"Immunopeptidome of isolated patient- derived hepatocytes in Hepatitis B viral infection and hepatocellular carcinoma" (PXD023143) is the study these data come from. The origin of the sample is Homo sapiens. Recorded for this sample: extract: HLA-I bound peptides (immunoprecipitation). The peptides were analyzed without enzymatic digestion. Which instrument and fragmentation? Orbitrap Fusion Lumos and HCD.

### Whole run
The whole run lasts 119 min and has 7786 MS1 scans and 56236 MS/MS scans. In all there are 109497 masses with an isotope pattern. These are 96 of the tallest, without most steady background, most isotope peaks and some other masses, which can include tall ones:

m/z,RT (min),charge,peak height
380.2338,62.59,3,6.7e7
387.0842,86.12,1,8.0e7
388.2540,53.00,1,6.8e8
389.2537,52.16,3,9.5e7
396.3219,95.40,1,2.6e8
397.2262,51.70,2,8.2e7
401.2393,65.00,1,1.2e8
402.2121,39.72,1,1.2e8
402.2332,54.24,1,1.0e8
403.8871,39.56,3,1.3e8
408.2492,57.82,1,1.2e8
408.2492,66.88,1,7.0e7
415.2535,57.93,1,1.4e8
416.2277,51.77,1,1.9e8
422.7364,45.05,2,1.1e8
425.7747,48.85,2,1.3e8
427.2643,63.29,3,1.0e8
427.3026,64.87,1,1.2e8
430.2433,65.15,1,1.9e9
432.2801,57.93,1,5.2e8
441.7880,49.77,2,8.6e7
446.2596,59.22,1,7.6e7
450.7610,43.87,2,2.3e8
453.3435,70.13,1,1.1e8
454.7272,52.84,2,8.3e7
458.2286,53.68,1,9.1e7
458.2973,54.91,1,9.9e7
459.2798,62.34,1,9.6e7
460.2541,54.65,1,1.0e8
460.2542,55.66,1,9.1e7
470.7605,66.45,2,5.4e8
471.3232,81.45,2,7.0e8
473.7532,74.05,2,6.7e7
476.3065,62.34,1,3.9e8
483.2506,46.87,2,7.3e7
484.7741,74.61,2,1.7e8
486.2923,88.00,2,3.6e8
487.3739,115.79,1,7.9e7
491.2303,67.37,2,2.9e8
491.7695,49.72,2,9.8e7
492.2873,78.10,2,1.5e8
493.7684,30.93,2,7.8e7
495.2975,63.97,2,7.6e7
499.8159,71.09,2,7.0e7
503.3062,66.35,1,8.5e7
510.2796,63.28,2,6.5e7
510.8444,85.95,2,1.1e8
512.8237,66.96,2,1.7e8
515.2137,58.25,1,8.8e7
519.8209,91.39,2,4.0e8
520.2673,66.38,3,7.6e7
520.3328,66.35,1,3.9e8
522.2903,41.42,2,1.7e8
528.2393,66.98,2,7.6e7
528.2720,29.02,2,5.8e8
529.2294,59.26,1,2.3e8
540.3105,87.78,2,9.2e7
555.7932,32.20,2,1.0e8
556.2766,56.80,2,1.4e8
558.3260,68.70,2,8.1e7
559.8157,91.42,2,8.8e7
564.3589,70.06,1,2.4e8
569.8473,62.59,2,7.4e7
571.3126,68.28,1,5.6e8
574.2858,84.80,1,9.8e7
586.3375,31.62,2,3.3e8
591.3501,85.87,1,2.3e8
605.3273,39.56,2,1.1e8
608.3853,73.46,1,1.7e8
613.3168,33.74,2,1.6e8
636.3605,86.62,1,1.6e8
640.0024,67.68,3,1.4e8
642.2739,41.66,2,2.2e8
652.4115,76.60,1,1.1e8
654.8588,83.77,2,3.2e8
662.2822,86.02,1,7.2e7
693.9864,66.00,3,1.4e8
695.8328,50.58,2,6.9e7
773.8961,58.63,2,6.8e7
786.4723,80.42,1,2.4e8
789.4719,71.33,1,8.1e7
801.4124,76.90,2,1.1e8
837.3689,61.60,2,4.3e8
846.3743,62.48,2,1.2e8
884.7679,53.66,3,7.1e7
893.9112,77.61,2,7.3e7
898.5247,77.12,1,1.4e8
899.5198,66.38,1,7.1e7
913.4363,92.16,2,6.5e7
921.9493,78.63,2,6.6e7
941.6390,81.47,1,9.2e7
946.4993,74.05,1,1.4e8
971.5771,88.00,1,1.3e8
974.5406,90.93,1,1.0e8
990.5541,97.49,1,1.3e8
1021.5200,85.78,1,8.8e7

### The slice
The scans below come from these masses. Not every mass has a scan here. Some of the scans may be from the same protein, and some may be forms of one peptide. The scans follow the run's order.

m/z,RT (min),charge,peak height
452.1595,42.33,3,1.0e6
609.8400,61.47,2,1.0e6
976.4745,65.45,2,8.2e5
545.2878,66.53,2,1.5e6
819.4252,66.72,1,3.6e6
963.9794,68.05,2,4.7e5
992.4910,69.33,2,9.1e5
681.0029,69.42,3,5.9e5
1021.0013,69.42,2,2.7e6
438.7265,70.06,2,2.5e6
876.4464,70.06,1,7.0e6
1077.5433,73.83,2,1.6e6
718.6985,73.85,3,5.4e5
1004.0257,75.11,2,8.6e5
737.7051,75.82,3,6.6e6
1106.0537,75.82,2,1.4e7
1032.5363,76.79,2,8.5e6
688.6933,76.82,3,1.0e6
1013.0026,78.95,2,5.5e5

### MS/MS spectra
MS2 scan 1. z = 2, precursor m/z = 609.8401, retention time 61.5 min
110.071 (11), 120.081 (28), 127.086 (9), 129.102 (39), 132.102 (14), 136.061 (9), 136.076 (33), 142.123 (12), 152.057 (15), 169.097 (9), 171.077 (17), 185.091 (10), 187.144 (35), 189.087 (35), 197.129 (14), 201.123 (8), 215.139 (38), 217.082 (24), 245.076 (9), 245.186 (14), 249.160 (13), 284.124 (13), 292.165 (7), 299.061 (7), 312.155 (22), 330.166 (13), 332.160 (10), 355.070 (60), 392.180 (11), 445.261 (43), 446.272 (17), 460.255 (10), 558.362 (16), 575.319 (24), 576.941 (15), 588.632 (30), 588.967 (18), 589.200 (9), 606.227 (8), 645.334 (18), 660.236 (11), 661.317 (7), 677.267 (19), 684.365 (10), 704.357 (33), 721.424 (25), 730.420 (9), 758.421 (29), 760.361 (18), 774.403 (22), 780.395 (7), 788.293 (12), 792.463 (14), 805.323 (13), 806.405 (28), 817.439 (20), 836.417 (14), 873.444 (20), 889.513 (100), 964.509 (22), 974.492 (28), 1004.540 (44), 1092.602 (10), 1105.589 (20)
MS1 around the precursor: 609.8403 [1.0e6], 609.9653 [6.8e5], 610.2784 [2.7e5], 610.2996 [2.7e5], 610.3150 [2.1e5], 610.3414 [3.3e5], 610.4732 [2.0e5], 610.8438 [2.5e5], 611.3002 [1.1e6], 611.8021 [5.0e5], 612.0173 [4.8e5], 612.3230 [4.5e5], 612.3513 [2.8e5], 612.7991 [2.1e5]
Suggested sequence: ITDPAYKGQIL [99%]
Source protein: Carbamoyl-phosphate synthase [ammonia], mitochondrial (CPS1, P31327)
Identified fragments:
y1: 132.102
y2: 245.186
y5: 558.362
y6: 721.424
y7: 792.463
y8: 889.513
y8^2: 445.261
y9: 1004.540
y10: 1105.589
b2: 215.139
b3: 330.166
b6: 661.317
b9: 974.492
b2-H2O: 197.129
b3-H2O: 312.155
a2: 187.144
int. DPA: 284.124
int. PAY: 332.160
int. PAYK: 460.255
int. PAYKGQ: 645.334
imm(Y): 136.076
Probable co-eluting peptide: SEDEM(+15.99)KKFLEEATRV/3 at m/z 609.97, with b2 217.082, y4 446.272, y6 704.357, y7 817.439, y8 964.509, y9 1092.602

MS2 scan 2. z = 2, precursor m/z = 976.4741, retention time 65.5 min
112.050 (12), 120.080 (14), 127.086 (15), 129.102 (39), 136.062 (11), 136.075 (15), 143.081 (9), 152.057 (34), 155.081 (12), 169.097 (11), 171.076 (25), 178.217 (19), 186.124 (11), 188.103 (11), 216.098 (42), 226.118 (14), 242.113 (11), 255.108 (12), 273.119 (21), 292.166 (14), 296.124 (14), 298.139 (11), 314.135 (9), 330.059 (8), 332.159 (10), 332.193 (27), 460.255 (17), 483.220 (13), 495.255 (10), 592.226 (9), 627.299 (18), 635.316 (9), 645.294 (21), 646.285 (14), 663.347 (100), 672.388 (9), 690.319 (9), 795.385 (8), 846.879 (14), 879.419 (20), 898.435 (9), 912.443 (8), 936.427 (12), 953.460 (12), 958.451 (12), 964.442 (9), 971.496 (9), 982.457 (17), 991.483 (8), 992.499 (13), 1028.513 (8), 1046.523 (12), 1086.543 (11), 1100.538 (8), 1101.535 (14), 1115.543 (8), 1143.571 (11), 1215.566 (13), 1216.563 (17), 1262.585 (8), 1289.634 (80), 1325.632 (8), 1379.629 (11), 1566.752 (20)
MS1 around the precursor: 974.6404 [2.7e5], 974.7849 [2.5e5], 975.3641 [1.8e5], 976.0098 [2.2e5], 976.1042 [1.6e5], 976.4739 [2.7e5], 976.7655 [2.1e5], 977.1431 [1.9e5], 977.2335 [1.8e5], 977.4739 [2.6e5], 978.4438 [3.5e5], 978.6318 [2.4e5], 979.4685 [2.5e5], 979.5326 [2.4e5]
Suggested sequence: NTGLGGYPEAITDPAYKGQ [99%]
Source protein: Carbamoyl-phosphate synthase [ammonia], mitochondrial (CPS1, P31327)
Identified fragments:
y3: 332.193
y4: 495.255
y6: 663.347
y8: 879.419
y9: 992.499
y12: 1289.634
y15: 1566.752
b2: 216.098
b3: 273.119
y10-NH3: 1046.523
b3-H2O: 255.108
b6-NH3: 483.220
b7-H2O: 645.294
b7-NH3: 646.285
a2: 188.103
int. PA: 169.097
int. KG: 186.124
int. YK: 292.166
int. TDP-H2O: 296.124
int. PEA: 298.139
int. TDP: 314.135
int. PAY: 332.159
int. PAYK: 460.255
int. PEAITD: 627.299
imm(Y): 136.075

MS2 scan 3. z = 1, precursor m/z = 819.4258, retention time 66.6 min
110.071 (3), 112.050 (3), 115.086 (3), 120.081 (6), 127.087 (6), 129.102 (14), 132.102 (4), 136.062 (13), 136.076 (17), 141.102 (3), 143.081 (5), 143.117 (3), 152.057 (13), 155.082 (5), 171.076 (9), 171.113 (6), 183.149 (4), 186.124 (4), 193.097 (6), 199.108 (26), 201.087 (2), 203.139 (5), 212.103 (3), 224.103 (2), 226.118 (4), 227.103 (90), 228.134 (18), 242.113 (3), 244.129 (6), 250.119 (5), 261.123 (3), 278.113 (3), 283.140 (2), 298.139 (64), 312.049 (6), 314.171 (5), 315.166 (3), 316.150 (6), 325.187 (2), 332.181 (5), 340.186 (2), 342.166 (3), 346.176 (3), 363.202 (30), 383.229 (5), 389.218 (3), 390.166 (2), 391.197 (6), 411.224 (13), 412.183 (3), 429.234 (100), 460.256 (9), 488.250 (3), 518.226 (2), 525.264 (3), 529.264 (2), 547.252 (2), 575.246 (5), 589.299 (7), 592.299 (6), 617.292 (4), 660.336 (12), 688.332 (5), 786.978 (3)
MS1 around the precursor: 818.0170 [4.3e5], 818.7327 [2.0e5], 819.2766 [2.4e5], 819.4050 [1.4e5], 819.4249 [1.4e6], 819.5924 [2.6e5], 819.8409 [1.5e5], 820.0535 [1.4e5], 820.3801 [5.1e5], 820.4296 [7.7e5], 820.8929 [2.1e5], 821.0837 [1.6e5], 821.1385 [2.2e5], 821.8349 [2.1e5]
Suggested sequence: LGGYPEAI [99%]
Source protein: Carbamoyl-phosphate synthase [ammonia], mitochondrial (CPS1, P31327)
Identified fragments:
y1: 132.102
y2: 203.139
y3: 332.181
y4: 429.234
y5: 592.299
b2: 171.113
b3: 228.134
b4: 391.197
b5: 488.250
b6: 617.292
b7: 688.332
y3-H2O: 314.171
y4-H2O: 411.224
a2: 143.117
a4: 363.202
a5: 460.256
a6: 589.299
a7: 660.336
int. GGY: 278.113
int. PEA: 298.139
int. YPE: 390.166
imm(Y): 136.076

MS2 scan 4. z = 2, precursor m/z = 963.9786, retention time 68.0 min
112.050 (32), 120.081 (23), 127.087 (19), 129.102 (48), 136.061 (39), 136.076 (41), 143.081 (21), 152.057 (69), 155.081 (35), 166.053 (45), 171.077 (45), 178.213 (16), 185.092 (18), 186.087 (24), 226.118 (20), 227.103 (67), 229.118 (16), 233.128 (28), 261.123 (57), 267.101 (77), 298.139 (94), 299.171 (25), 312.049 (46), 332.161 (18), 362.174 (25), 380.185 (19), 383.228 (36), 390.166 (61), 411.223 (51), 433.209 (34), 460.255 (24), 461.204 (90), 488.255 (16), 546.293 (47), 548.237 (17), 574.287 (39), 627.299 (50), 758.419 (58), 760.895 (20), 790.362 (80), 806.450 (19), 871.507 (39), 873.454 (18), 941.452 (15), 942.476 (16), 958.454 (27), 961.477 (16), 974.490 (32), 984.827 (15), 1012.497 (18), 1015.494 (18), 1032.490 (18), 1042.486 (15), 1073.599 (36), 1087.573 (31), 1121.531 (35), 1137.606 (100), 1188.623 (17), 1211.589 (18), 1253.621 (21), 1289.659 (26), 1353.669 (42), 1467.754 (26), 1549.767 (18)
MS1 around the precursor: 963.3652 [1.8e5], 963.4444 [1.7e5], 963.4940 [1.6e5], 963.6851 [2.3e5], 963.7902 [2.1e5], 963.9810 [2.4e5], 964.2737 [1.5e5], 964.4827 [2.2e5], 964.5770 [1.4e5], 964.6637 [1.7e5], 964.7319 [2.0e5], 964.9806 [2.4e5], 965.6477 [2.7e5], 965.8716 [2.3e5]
Suggested sequence: YPEAITDPAYKGQILTM(+15.99) [99%]
Source protein: Carbamoyl-phosphate synthase [ammonia], mitochondrial (CPS1, P31327)
Identified fragments:
y1: 166.053
y2: 267.101
y3: 380.185
y7: 806.450
y10: 1137.606
y12: 1353.669
b2: 261.123
b3: 390.166
b4: 461.204
b5: 574.287
b7: 790.362
b9: 958.454
y10-CH4SO: 1073.599
y11-CH4SO: 1188.623
y14-NH3^2: 760.895
a2: 233.128
a3: 362.174
a4: 433.209
a5: 546.293
int. PEA: 298.139
int. GQI: 299.171
int. PAY: 332.161
int. PEAI: 411.223
int. PAYK: 460.255
int. PEAITD: 627.299
imm(Y): 136.076

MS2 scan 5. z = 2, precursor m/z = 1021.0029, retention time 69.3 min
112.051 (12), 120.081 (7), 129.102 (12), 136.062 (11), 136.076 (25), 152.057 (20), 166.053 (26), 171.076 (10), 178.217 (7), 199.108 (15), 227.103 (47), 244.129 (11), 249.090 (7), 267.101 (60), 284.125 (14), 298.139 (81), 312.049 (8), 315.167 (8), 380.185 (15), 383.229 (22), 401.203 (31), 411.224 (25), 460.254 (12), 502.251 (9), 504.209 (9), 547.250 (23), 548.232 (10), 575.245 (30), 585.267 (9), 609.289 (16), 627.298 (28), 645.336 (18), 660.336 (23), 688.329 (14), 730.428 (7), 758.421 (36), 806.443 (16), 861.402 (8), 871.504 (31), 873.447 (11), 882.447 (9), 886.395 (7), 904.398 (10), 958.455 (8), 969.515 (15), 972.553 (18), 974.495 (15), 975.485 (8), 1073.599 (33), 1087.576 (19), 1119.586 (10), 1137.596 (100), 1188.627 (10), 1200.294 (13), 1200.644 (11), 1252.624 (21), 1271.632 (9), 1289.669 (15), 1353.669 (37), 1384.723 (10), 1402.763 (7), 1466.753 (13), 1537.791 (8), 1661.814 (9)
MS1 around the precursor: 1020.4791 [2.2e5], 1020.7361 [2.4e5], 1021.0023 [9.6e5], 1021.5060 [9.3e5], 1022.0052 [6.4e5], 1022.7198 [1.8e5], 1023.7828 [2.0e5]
Against scan 4, the neutral mass is about 114.05 Da heavier. Recurring here: that scan's y1, y2, y3, y7, y10 and y12. Moved by the same mass: scan 4's b3 to 504.209 (b5 here), b4 to 575.245 (b6 here), b5 to 688.329 (b7 here), b7 to 904.398 (b9 here).
Suggested sequence: GGYPEAITDPAYKGQILTM(+15.99) [99%]
Source protein: Carbamoyl-phosphate synthase [ammonia], mitochondrial (CPS1, P31327)
Identified fragments:
y1: 166.053
y2: 267.101
y3: 380.185
y7: 806.443
y8: 969.515
y10: 1137.596
y11: 1252.624
y12: 1353.669
y13: 1466.753
y14: 1537.791
y16^2: 882.447
b5: 504.209
b6: 575.245
b7: 688.329
b9: 904.398
b16: 1661.814
y2-H2O: 249.090
y6-H2O: 660.336
y10-CH4SO: 1073.599
y10-H2O: 1119.586
y11-CH4SO: 1188.627
y12-CH4SO: 1289.669
y13-CH4SO: 1402.763
y16-H2O^2: 873.447
b9-H2O: 886.395
a6: 547.250
int. DPA: 284.125
int. PEA: 298.139
int. AITD: 401.203
int. PEAI: 411.224
int. PAYK: 460.254
int. PEAITD: 627.298
int. PAYKGQ: 645.336
imm(Y): 136.076

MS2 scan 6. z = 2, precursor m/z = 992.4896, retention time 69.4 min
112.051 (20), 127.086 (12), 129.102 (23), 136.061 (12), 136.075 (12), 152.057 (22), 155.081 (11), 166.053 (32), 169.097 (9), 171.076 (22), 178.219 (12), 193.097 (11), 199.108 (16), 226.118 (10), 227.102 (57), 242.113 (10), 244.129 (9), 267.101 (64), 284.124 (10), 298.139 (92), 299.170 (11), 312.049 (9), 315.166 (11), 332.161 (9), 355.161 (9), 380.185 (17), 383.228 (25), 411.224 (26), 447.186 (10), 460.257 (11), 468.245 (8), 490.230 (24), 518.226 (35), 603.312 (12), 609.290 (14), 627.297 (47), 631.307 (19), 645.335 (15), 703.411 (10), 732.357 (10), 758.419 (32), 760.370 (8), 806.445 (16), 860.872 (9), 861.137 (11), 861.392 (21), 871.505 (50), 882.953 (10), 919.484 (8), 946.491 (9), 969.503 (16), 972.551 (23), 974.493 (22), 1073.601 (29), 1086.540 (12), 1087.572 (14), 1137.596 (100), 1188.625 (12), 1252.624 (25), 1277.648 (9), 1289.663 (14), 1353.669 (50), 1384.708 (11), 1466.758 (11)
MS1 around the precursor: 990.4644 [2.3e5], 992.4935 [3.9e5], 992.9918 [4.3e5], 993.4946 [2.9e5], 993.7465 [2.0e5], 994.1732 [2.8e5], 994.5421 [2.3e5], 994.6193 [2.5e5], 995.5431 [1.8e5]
Relative to scan 4, the neutral mass is about 57.02 Da heavier. Recurring here: scan 4's y1, y2, y3, y7, y10 and y12. Moved by the same mass: that scan's b3 to 447.186 (b4 here), b4 to 518.226 (b5 here), b5 to 631.307 (b6 here).
Suggested sequence: GYPEAITDPAYKGQILTM(+15.99) [99%]
Source protein: Carbamoyl-phosphate synthase [ammonia], mitochondrial (CPS1, P31327)
Identified fragments:
y1: 166.053
y2: 267.101
y3: 380.185
y7: 806.445
y8: 969.503
y10: 1137.596
y11: 1252.624
y12: 1353.669
y13: 1466.758
b4: 447.186
b5: 518.226
b6: 631.307
b7: 732.357
y5-H2O: 603.312
y10-CH4SO: 1073.601
y11-CH4SO: 1188.625
a2: 193.097
a5: 490.230
int. DPA: 284.124
int. PEA: 298.139
int. GQI: 299.170
int. PAY: 332.161
int. PEAI: 411.224
int. PAYK: 460.257
int. PEAITD: 627.297
int. PAYKGQ: 645.335
imm(Y): 136.075

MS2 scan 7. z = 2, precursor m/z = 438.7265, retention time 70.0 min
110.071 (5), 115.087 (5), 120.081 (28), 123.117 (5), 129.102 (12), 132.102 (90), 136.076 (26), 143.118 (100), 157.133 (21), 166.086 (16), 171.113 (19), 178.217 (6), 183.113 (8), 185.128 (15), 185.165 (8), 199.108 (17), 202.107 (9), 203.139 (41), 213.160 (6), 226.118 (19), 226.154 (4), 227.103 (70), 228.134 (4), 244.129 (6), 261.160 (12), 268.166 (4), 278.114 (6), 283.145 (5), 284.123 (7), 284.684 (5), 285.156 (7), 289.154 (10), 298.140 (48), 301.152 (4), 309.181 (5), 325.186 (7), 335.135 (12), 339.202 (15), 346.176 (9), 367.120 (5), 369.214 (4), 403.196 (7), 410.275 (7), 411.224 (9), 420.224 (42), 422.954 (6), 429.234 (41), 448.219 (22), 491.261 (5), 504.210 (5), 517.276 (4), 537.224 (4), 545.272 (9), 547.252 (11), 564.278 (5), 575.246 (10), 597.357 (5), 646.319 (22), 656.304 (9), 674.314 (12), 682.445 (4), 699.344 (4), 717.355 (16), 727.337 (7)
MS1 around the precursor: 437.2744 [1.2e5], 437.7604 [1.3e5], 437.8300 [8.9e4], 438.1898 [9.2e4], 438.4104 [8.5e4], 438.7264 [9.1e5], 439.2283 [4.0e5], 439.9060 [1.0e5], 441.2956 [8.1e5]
Against scan 3, this peptide measures about 57.02 Da heavier. The peaks in common include that scan's y1, y2 and y4. Moved by the same mass: that scan's b2 to 228.134 (b3 here), b3 to 285.156 (b4 here), b4 to 448.219 (b5 here), b5 to 545.272 (b6 here), b6 to 674.314 (b7 here).
Suggested sequence: GLGGYPEAI [99%]
Source protein: Carbamoyl-phosphate synthase [ammonia], mitochondrial (CPS1, P31327)
Identified fragments:
y1: 132.102
y2: 203.139
y4: 429.234
b2: 171.113
b3: 228.134
b4: 285.156
b5: 448.219
b6: 545.272
b7: 674.314
y2-H2O: 185.128
y4-H2O: 411.224
b7-H2O: 656.304
b8-H2O: 727.337
a2: 143.118
a5: 420.224
a6: 517.276
a7: 646.319
int. PE-CO: 199.108
int. PE: 227.103
int. GGY: 278.114
int. PEA: 298.140
imm(Y): 136.076

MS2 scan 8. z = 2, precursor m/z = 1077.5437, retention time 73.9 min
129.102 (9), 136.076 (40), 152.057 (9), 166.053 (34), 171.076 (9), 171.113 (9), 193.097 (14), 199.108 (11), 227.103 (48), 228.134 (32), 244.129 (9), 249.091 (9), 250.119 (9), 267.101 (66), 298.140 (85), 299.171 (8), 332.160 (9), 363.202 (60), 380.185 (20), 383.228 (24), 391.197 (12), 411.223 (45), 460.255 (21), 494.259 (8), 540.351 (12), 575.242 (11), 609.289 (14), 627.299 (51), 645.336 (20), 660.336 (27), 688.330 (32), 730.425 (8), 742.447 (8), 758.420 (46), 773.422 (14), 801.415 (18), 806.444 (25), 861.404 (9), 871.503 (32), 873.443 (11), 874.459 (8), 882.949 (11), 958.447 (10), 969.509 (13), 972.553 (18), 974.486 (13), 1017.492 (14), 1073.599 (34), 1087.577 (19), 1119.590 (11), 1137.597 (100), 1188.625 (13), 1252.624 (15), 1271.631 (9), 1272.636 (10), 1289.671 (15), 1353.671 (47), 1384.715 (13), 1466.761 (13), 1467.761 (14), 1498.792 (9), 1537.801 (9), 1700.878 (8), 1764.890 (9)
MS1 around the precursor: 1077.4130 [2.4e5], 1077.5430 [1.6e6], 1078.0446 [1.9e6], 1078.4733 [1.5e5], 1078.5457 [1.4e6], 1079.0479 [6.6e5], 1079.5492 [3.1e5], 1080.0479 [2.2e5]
Relative to scan 5, this peptide measures about 113.08 Da heavier. The peaks in common include scan 5's y3, y7, y8, y10, y11, y12, y13 and y14. Shifted by that mass: scan 5's b6 to 688.330 (b7 here), b7 to 801.415 (b8 here), b9 to 1017.492 (b10 here).
Suggested sequence: LGGYPEAITDPAYKGQILTM(+15.99) [99%]
Source protein: Carbamoyl-phosphate synthase [ammonia], mitochondrial (CPS1, P31327)
Identified fragments:
y1: 166.053
y2: 267.101
y3: 380.185
y7: 806.444
y8: 969.509
y10: 1137.597
y11: 1252.624
y12: 1353.671
y13: 1466.761
y14: 1537.801
b2: 171.113
b3: 228.134
b4: 391.197
b7: 688.330
b8: 801.415
b10: 1017.492
y2-H2O: 249.091
y6-H2O: 660.336
y7-CH4SO: 742.447
y10-CH4SO: 1073.599
y10-H2O: 1119.590
y11-CH4SO: 1188.625
y12-CH4SO: 1289.671
y16-H2O^2: 873.443
a4: 363.202
a8: 773.422
int. PE-CO: 199.108
int. PE: 227.103
int. PEA: 298.140
int. GQI: 299.171
int. PAY: 332.160
int. PEAI: 411.223
int. PAYK: 460.255
int. PEAITD: 627.299
int. PAYKGQ: 645.336
imm(Y): 136.076
y13 isotope: 1467.761

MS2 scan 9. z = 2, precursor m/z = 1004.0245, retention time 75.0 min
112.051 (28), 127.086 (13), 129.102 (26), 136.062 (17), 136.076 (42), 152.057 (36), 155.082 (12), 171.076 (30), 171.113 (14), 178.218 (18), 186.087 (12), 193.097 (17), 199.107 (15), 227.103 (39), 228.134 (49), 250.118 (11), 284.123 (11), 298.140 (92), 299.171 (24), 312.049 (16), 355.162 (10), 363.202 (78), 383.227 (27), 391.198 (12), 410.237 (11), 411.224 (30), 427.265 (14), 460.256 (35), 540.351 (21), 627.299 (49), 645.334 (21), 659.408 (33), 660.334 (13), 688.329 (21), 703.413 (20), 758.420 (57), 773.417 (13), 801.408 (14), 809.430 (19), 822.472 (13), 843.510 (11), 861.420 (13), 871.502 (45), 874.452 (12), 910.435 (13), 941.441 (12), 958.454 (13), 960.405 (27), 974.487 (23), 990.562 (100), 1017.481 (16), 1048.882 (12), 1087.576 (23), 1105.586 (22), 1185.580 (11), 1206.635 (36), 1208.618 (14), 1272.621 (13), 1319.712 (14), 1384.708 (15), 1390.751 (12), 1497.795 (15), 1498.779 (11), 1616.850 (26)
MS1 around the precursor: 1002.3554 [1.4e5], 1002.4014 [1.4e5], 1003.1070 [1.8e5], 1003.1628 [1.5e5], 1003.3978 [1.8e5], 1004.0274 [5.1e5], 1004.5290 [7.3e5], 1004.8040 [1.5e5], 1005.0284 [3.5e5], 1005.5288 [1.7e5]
Relative to scan 3, the neutral mass is about 1187.62 Da heavier. The peaks in common include that scan's b2, b3, b4 and b7. Moved by the same mass: that scan's y1 to 1319.712 (y12 here), y2 to 1390.751 (y13 here), y4 to 1616.850 (y15 here).
Suggested sequence: LGGYPEAITDPAYKGQILT [99%]
Source protein: Carbamoyl-phosphate synthase [ammonia], mitochondrial (CPS1, P31327)
Identified fragments:
y6: 659.408
y7: 822.472
y9: 990.562
y10: 1105.586
y11: 1206.635
y12: 1319.712
y13: 1390.751
y15: 1616.850
b2: 171.113
b3: 228.134
b4: 391.198
b7: 688.329
b8: 801.408
b10: 1017.481
b12: 1185.580
y10-H2O: 1087.576
a4: 363.202
a7: 660.334
a8: 773.417
int. DPA: 284.123
int. PEA: 298.140
int. GQI: 299.171
int. PEAI: 411.224
int. KGQI: 427.265
int. PAYK: 460.256
int. PEAITD: 627.299
int. PAYKGQ: 645.334
imm(Y): 136.076

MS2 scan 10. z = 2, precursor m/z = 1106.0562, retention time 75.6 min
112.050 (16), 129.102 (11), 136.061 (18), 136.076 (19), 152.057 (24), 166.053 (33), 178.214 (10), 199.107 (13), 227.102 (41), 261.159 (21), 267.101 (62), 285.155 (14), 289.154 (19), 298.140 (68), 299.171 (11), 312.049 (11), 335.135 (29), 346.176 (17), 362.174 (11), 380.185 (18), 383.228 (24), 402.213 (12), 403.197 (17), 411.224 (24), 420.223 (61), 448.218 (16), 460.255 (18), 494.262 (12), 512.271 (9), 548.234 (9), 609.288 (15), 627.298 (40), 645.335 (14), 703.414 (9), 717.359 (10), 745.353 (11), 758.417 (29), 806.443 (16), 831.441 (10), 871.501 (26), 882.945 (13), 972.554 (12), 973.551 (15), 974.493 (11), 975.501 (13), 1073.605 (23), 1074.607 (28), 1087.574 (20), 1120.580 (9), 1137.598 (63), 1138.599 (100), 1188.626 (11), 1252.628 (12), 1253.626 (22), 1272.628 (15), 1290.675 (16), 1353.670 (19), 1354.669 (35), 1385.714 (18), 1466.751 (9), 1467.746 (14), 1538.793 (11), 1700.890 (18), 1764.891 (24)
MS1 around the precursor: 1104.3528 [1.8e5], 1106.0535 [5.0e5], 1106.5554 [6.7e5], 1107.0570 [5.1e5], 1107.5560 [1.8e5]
Relative to scan 8, this peptide measures about 57.03 Da heavier. Shared peaks include that scan's y1, y2, y3, y7, y10, y11, y12 and y13. Moved by the same mass: scan 8's b3 to 285.155 (b4 here), b4 to 448.218 (b5 here), b7 to 745.353 (b8 here).
Suggested sequence: GLGGYPEAITDPAYKGQILTM(+15.99) [99%]
Source protein: Carbamoyl-phosphate synthase [ammonia], mitochondrial (CPS1, P31327)
Identified fragments:
y1: 166.053
y2: 267.101
y3: 380.185
y7: 806.443
y10: 1137.598
y11: 1252.628
y12: 1353.670
y13: 1466.751
b4: 285.155
b5: 448.218
b8: 745.353
y3-H2O: 362.174
y10-CH4SO: 1073.605
y10-NH3: 1120.580
y11-CH4SO: 1188.626
a5: 420.223
a8: 717.359
int. PEA: 298.140
int. GQI: 299.171
int. PEAI: 411.224
int. PAYK: 460.255
int. PEAIT: 512.271
int. PEAITD: 627.298
int. PAYKGQ: 645.335
imm(Y): 136.076
y10-CH4SO isotope: 1074.607
y13 isotope: 1467.746

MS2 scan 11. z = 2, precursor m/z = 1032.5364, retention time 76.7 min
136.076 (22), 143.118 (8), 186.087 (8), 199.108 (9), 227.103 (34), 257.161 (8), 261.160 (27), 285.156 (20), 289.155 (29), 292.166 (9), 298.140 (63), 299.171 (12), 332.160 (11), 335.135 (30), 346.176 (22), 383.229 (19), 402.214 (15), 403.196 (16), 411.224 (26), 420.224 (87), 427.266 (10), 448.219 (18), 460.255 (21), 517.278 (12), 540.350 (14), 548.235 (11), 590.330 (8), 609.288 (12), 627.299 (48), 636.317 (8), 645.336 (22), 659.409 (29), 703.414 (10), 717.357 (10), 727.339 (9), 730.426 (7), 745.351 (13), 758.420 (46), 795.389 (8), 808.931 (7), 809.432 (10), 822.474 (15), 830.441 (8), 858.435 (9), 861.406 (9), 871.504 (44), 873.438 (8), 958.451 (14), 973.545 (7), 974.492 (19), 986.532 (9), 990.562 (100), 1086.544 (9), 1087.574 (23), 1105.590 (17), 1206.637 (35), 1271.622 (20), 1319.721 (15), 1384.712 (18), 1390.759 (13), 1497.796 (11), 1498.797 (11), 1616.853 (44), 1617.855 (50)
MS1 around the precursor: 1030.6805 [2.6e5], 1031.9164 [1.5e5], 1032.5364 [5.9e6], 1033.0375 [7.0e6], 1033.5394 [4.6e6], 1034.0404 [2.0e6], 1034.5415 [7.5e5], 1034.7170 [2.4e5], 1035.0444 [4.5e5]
Compared with scan 9, this peptide measures about 57.02 Da heavier. Shared peaks include that scan's y6, y7, y9, y10, y11, y12, y13 and y15. Shifted by that mass: that scan's b3 to 285.156 (b4 here), b4 to 448.219 (b5 here), b7 to 745.351 (b8 here), b8 to 858.435 (b9 here).
Suggested sequence: GLGGYPEAITDPAYKGQILT [90%]
Source protein: Carbamoyl-phosphate synthase [ammonia], mitochondrial (CPS1, P31327)
Identified fragments:
y6: 659.409
y7: 822.474
y9: 990.562
y10: 1105.590
y11: 1206.637
y12: 1319.721
y13: 1390.759
y15: 1616.853
y15^2: 808.931
b4: 285.156
b5: 448.219
b8: 745.351
b9: 858.435
y9-NH3: 973.545
y10-H2O: 1087.574
b8-H2O: 727.339
a2: 143.118
a4: 257.161
a5: 420.224
a8: 717.357
a9: 830.441
int. PEA: 298.140
int. GQI: 299.171
int. PAY: 332.160
int. PEAI: 411.224
int. KGQI: 427.266
int. PAYK: 460.255
int. PAYKG: 517.278
int. PEAITD: 627.299
int. PAYKGQ: 645.336
imm(Y): 136.076
y15^2 isotope: 809.432
y15 isotope: 1617.855

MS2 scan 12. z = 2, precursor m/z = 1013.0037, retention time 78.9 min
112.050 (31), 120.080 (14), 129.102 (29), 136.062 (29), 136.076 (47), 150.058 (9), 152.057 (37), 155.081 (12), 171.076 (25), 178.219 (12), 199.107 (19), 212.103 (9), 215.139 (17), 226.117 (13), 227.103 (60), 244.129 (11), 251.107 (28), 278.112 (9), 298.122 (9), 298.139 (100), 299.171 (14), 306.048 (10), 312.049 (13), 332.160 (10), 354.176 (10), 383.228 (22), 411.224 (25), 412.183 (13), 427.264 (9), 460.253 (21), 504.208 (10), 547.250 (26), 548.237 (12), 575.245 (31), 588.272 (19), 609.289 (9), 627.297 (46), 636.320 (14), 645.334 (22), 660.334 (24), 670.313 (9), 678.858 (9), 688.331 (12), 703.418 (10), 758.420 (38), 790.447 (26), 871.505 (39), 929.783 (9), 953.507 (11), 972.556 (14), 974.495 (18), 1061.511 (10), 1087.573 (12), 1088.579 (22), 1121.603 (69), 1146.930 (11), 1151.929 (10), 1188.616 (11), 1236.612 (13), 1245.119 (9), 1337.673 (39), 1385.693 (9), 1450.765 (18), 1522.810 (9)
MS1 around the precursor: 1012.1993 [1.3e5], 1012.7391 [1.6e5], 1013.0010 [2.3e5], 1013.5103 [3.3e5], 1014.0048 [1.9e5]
Relative to scan 5, this peptide measures about 16.00 Da lighter. The peaks in common include that scan's b5, b6 and b7. Shifted by that mass: that scan's y1 to 150.058, y2 to 251.107, y7 to 790.447, y8 to 953.507, y10 to 1121.603.
Suggested sequence: GGYPEAITDPAYKGQILTM [99%]
Source protein: Carbamoyl-phosphate synthase [ammonia], mitochondrial (CPS1, P31327)
Identified fragments:
y1: 150.058
y2: 251.107
y7: 790.447
y8: 953.507
y10: 1121.603
y11: 1236.612
y12: 1337.673
y13: 1450.765
b3: 278.112
b5: 504.208
b6: 575.245
b7: 688.331
y6-NH3: 645.334
y12-H2O^2: 660.334
b7-H2O: 670.313
a6: 547.250
int. PEA: 298.139
int. GQI: 299.171
int. PAY: 332.160
int. PEAI: 411.224
int. KGQI: 427.264
int. PAYK: 460.253
int. PEAITD: 627.297
imm(Y): 136.076

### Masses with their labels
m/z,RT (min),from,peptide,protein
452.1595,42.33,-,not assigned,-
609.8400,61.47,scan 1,ITDPAYKGQIL,CPS1
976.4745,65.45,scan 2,NTGLGGYPEAITDPAYKGQ,CPS1
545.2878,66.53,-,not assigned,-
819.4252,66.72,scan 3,LGGYPEAI,CPS1
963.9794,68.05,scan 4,YPEAITDPAYKGQILTM(+15.99),CPS1
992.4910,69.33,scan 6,GYPEAITDPAYKGQILTM(+15.99),CPS1
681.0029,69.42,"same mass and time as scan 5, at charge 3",GGYPEAITDPAYKGQILTM(+15.99),CPS1
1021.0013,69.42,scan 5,GGYPEAITDPAYKGQILTM(+15.99),CPS1
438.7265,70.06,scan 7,GLGGYPEAI,CPS1
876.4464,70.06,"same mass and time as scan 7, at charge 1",GLGGYPEAI,CPS1
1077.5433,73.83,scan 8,LGGYPEAITDPAYKGQILTM(+15.99),CPS1
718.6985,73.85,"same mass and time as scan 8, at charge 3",LGGYPEAITDPAYKGQILTM(+15.99),CPS1
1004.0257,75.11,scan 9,LGGYPEAITDPAYKGQILT,CPS1
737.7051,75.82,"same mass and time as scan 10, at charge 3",GLGGYPEAITDPAYKGQILTM(+15.99),CPS1
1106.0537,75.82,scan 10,GLGGYPEAITDPAYKGQILTM(+15.99),CPS1
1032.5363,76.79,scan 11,GLGGYPEAITDPAYKGQILT,CPS1
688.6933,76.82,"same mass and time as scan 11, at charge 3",GLGGYPEAITDPAYKGQILT,CPS1
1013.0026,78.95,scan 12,GGYPEAITDPAYKGQILTM,CPS1

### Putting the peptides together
- Scans 1, 2, 3, 4, 5, 6, 7, 8, 9, 10, 11 and 12: 11 peptides of Carbamoyl-phosphate synthase [ammonia], mitochondrial (CPS1, P31327). These scans cover residues 74-96 of its 1500 residues.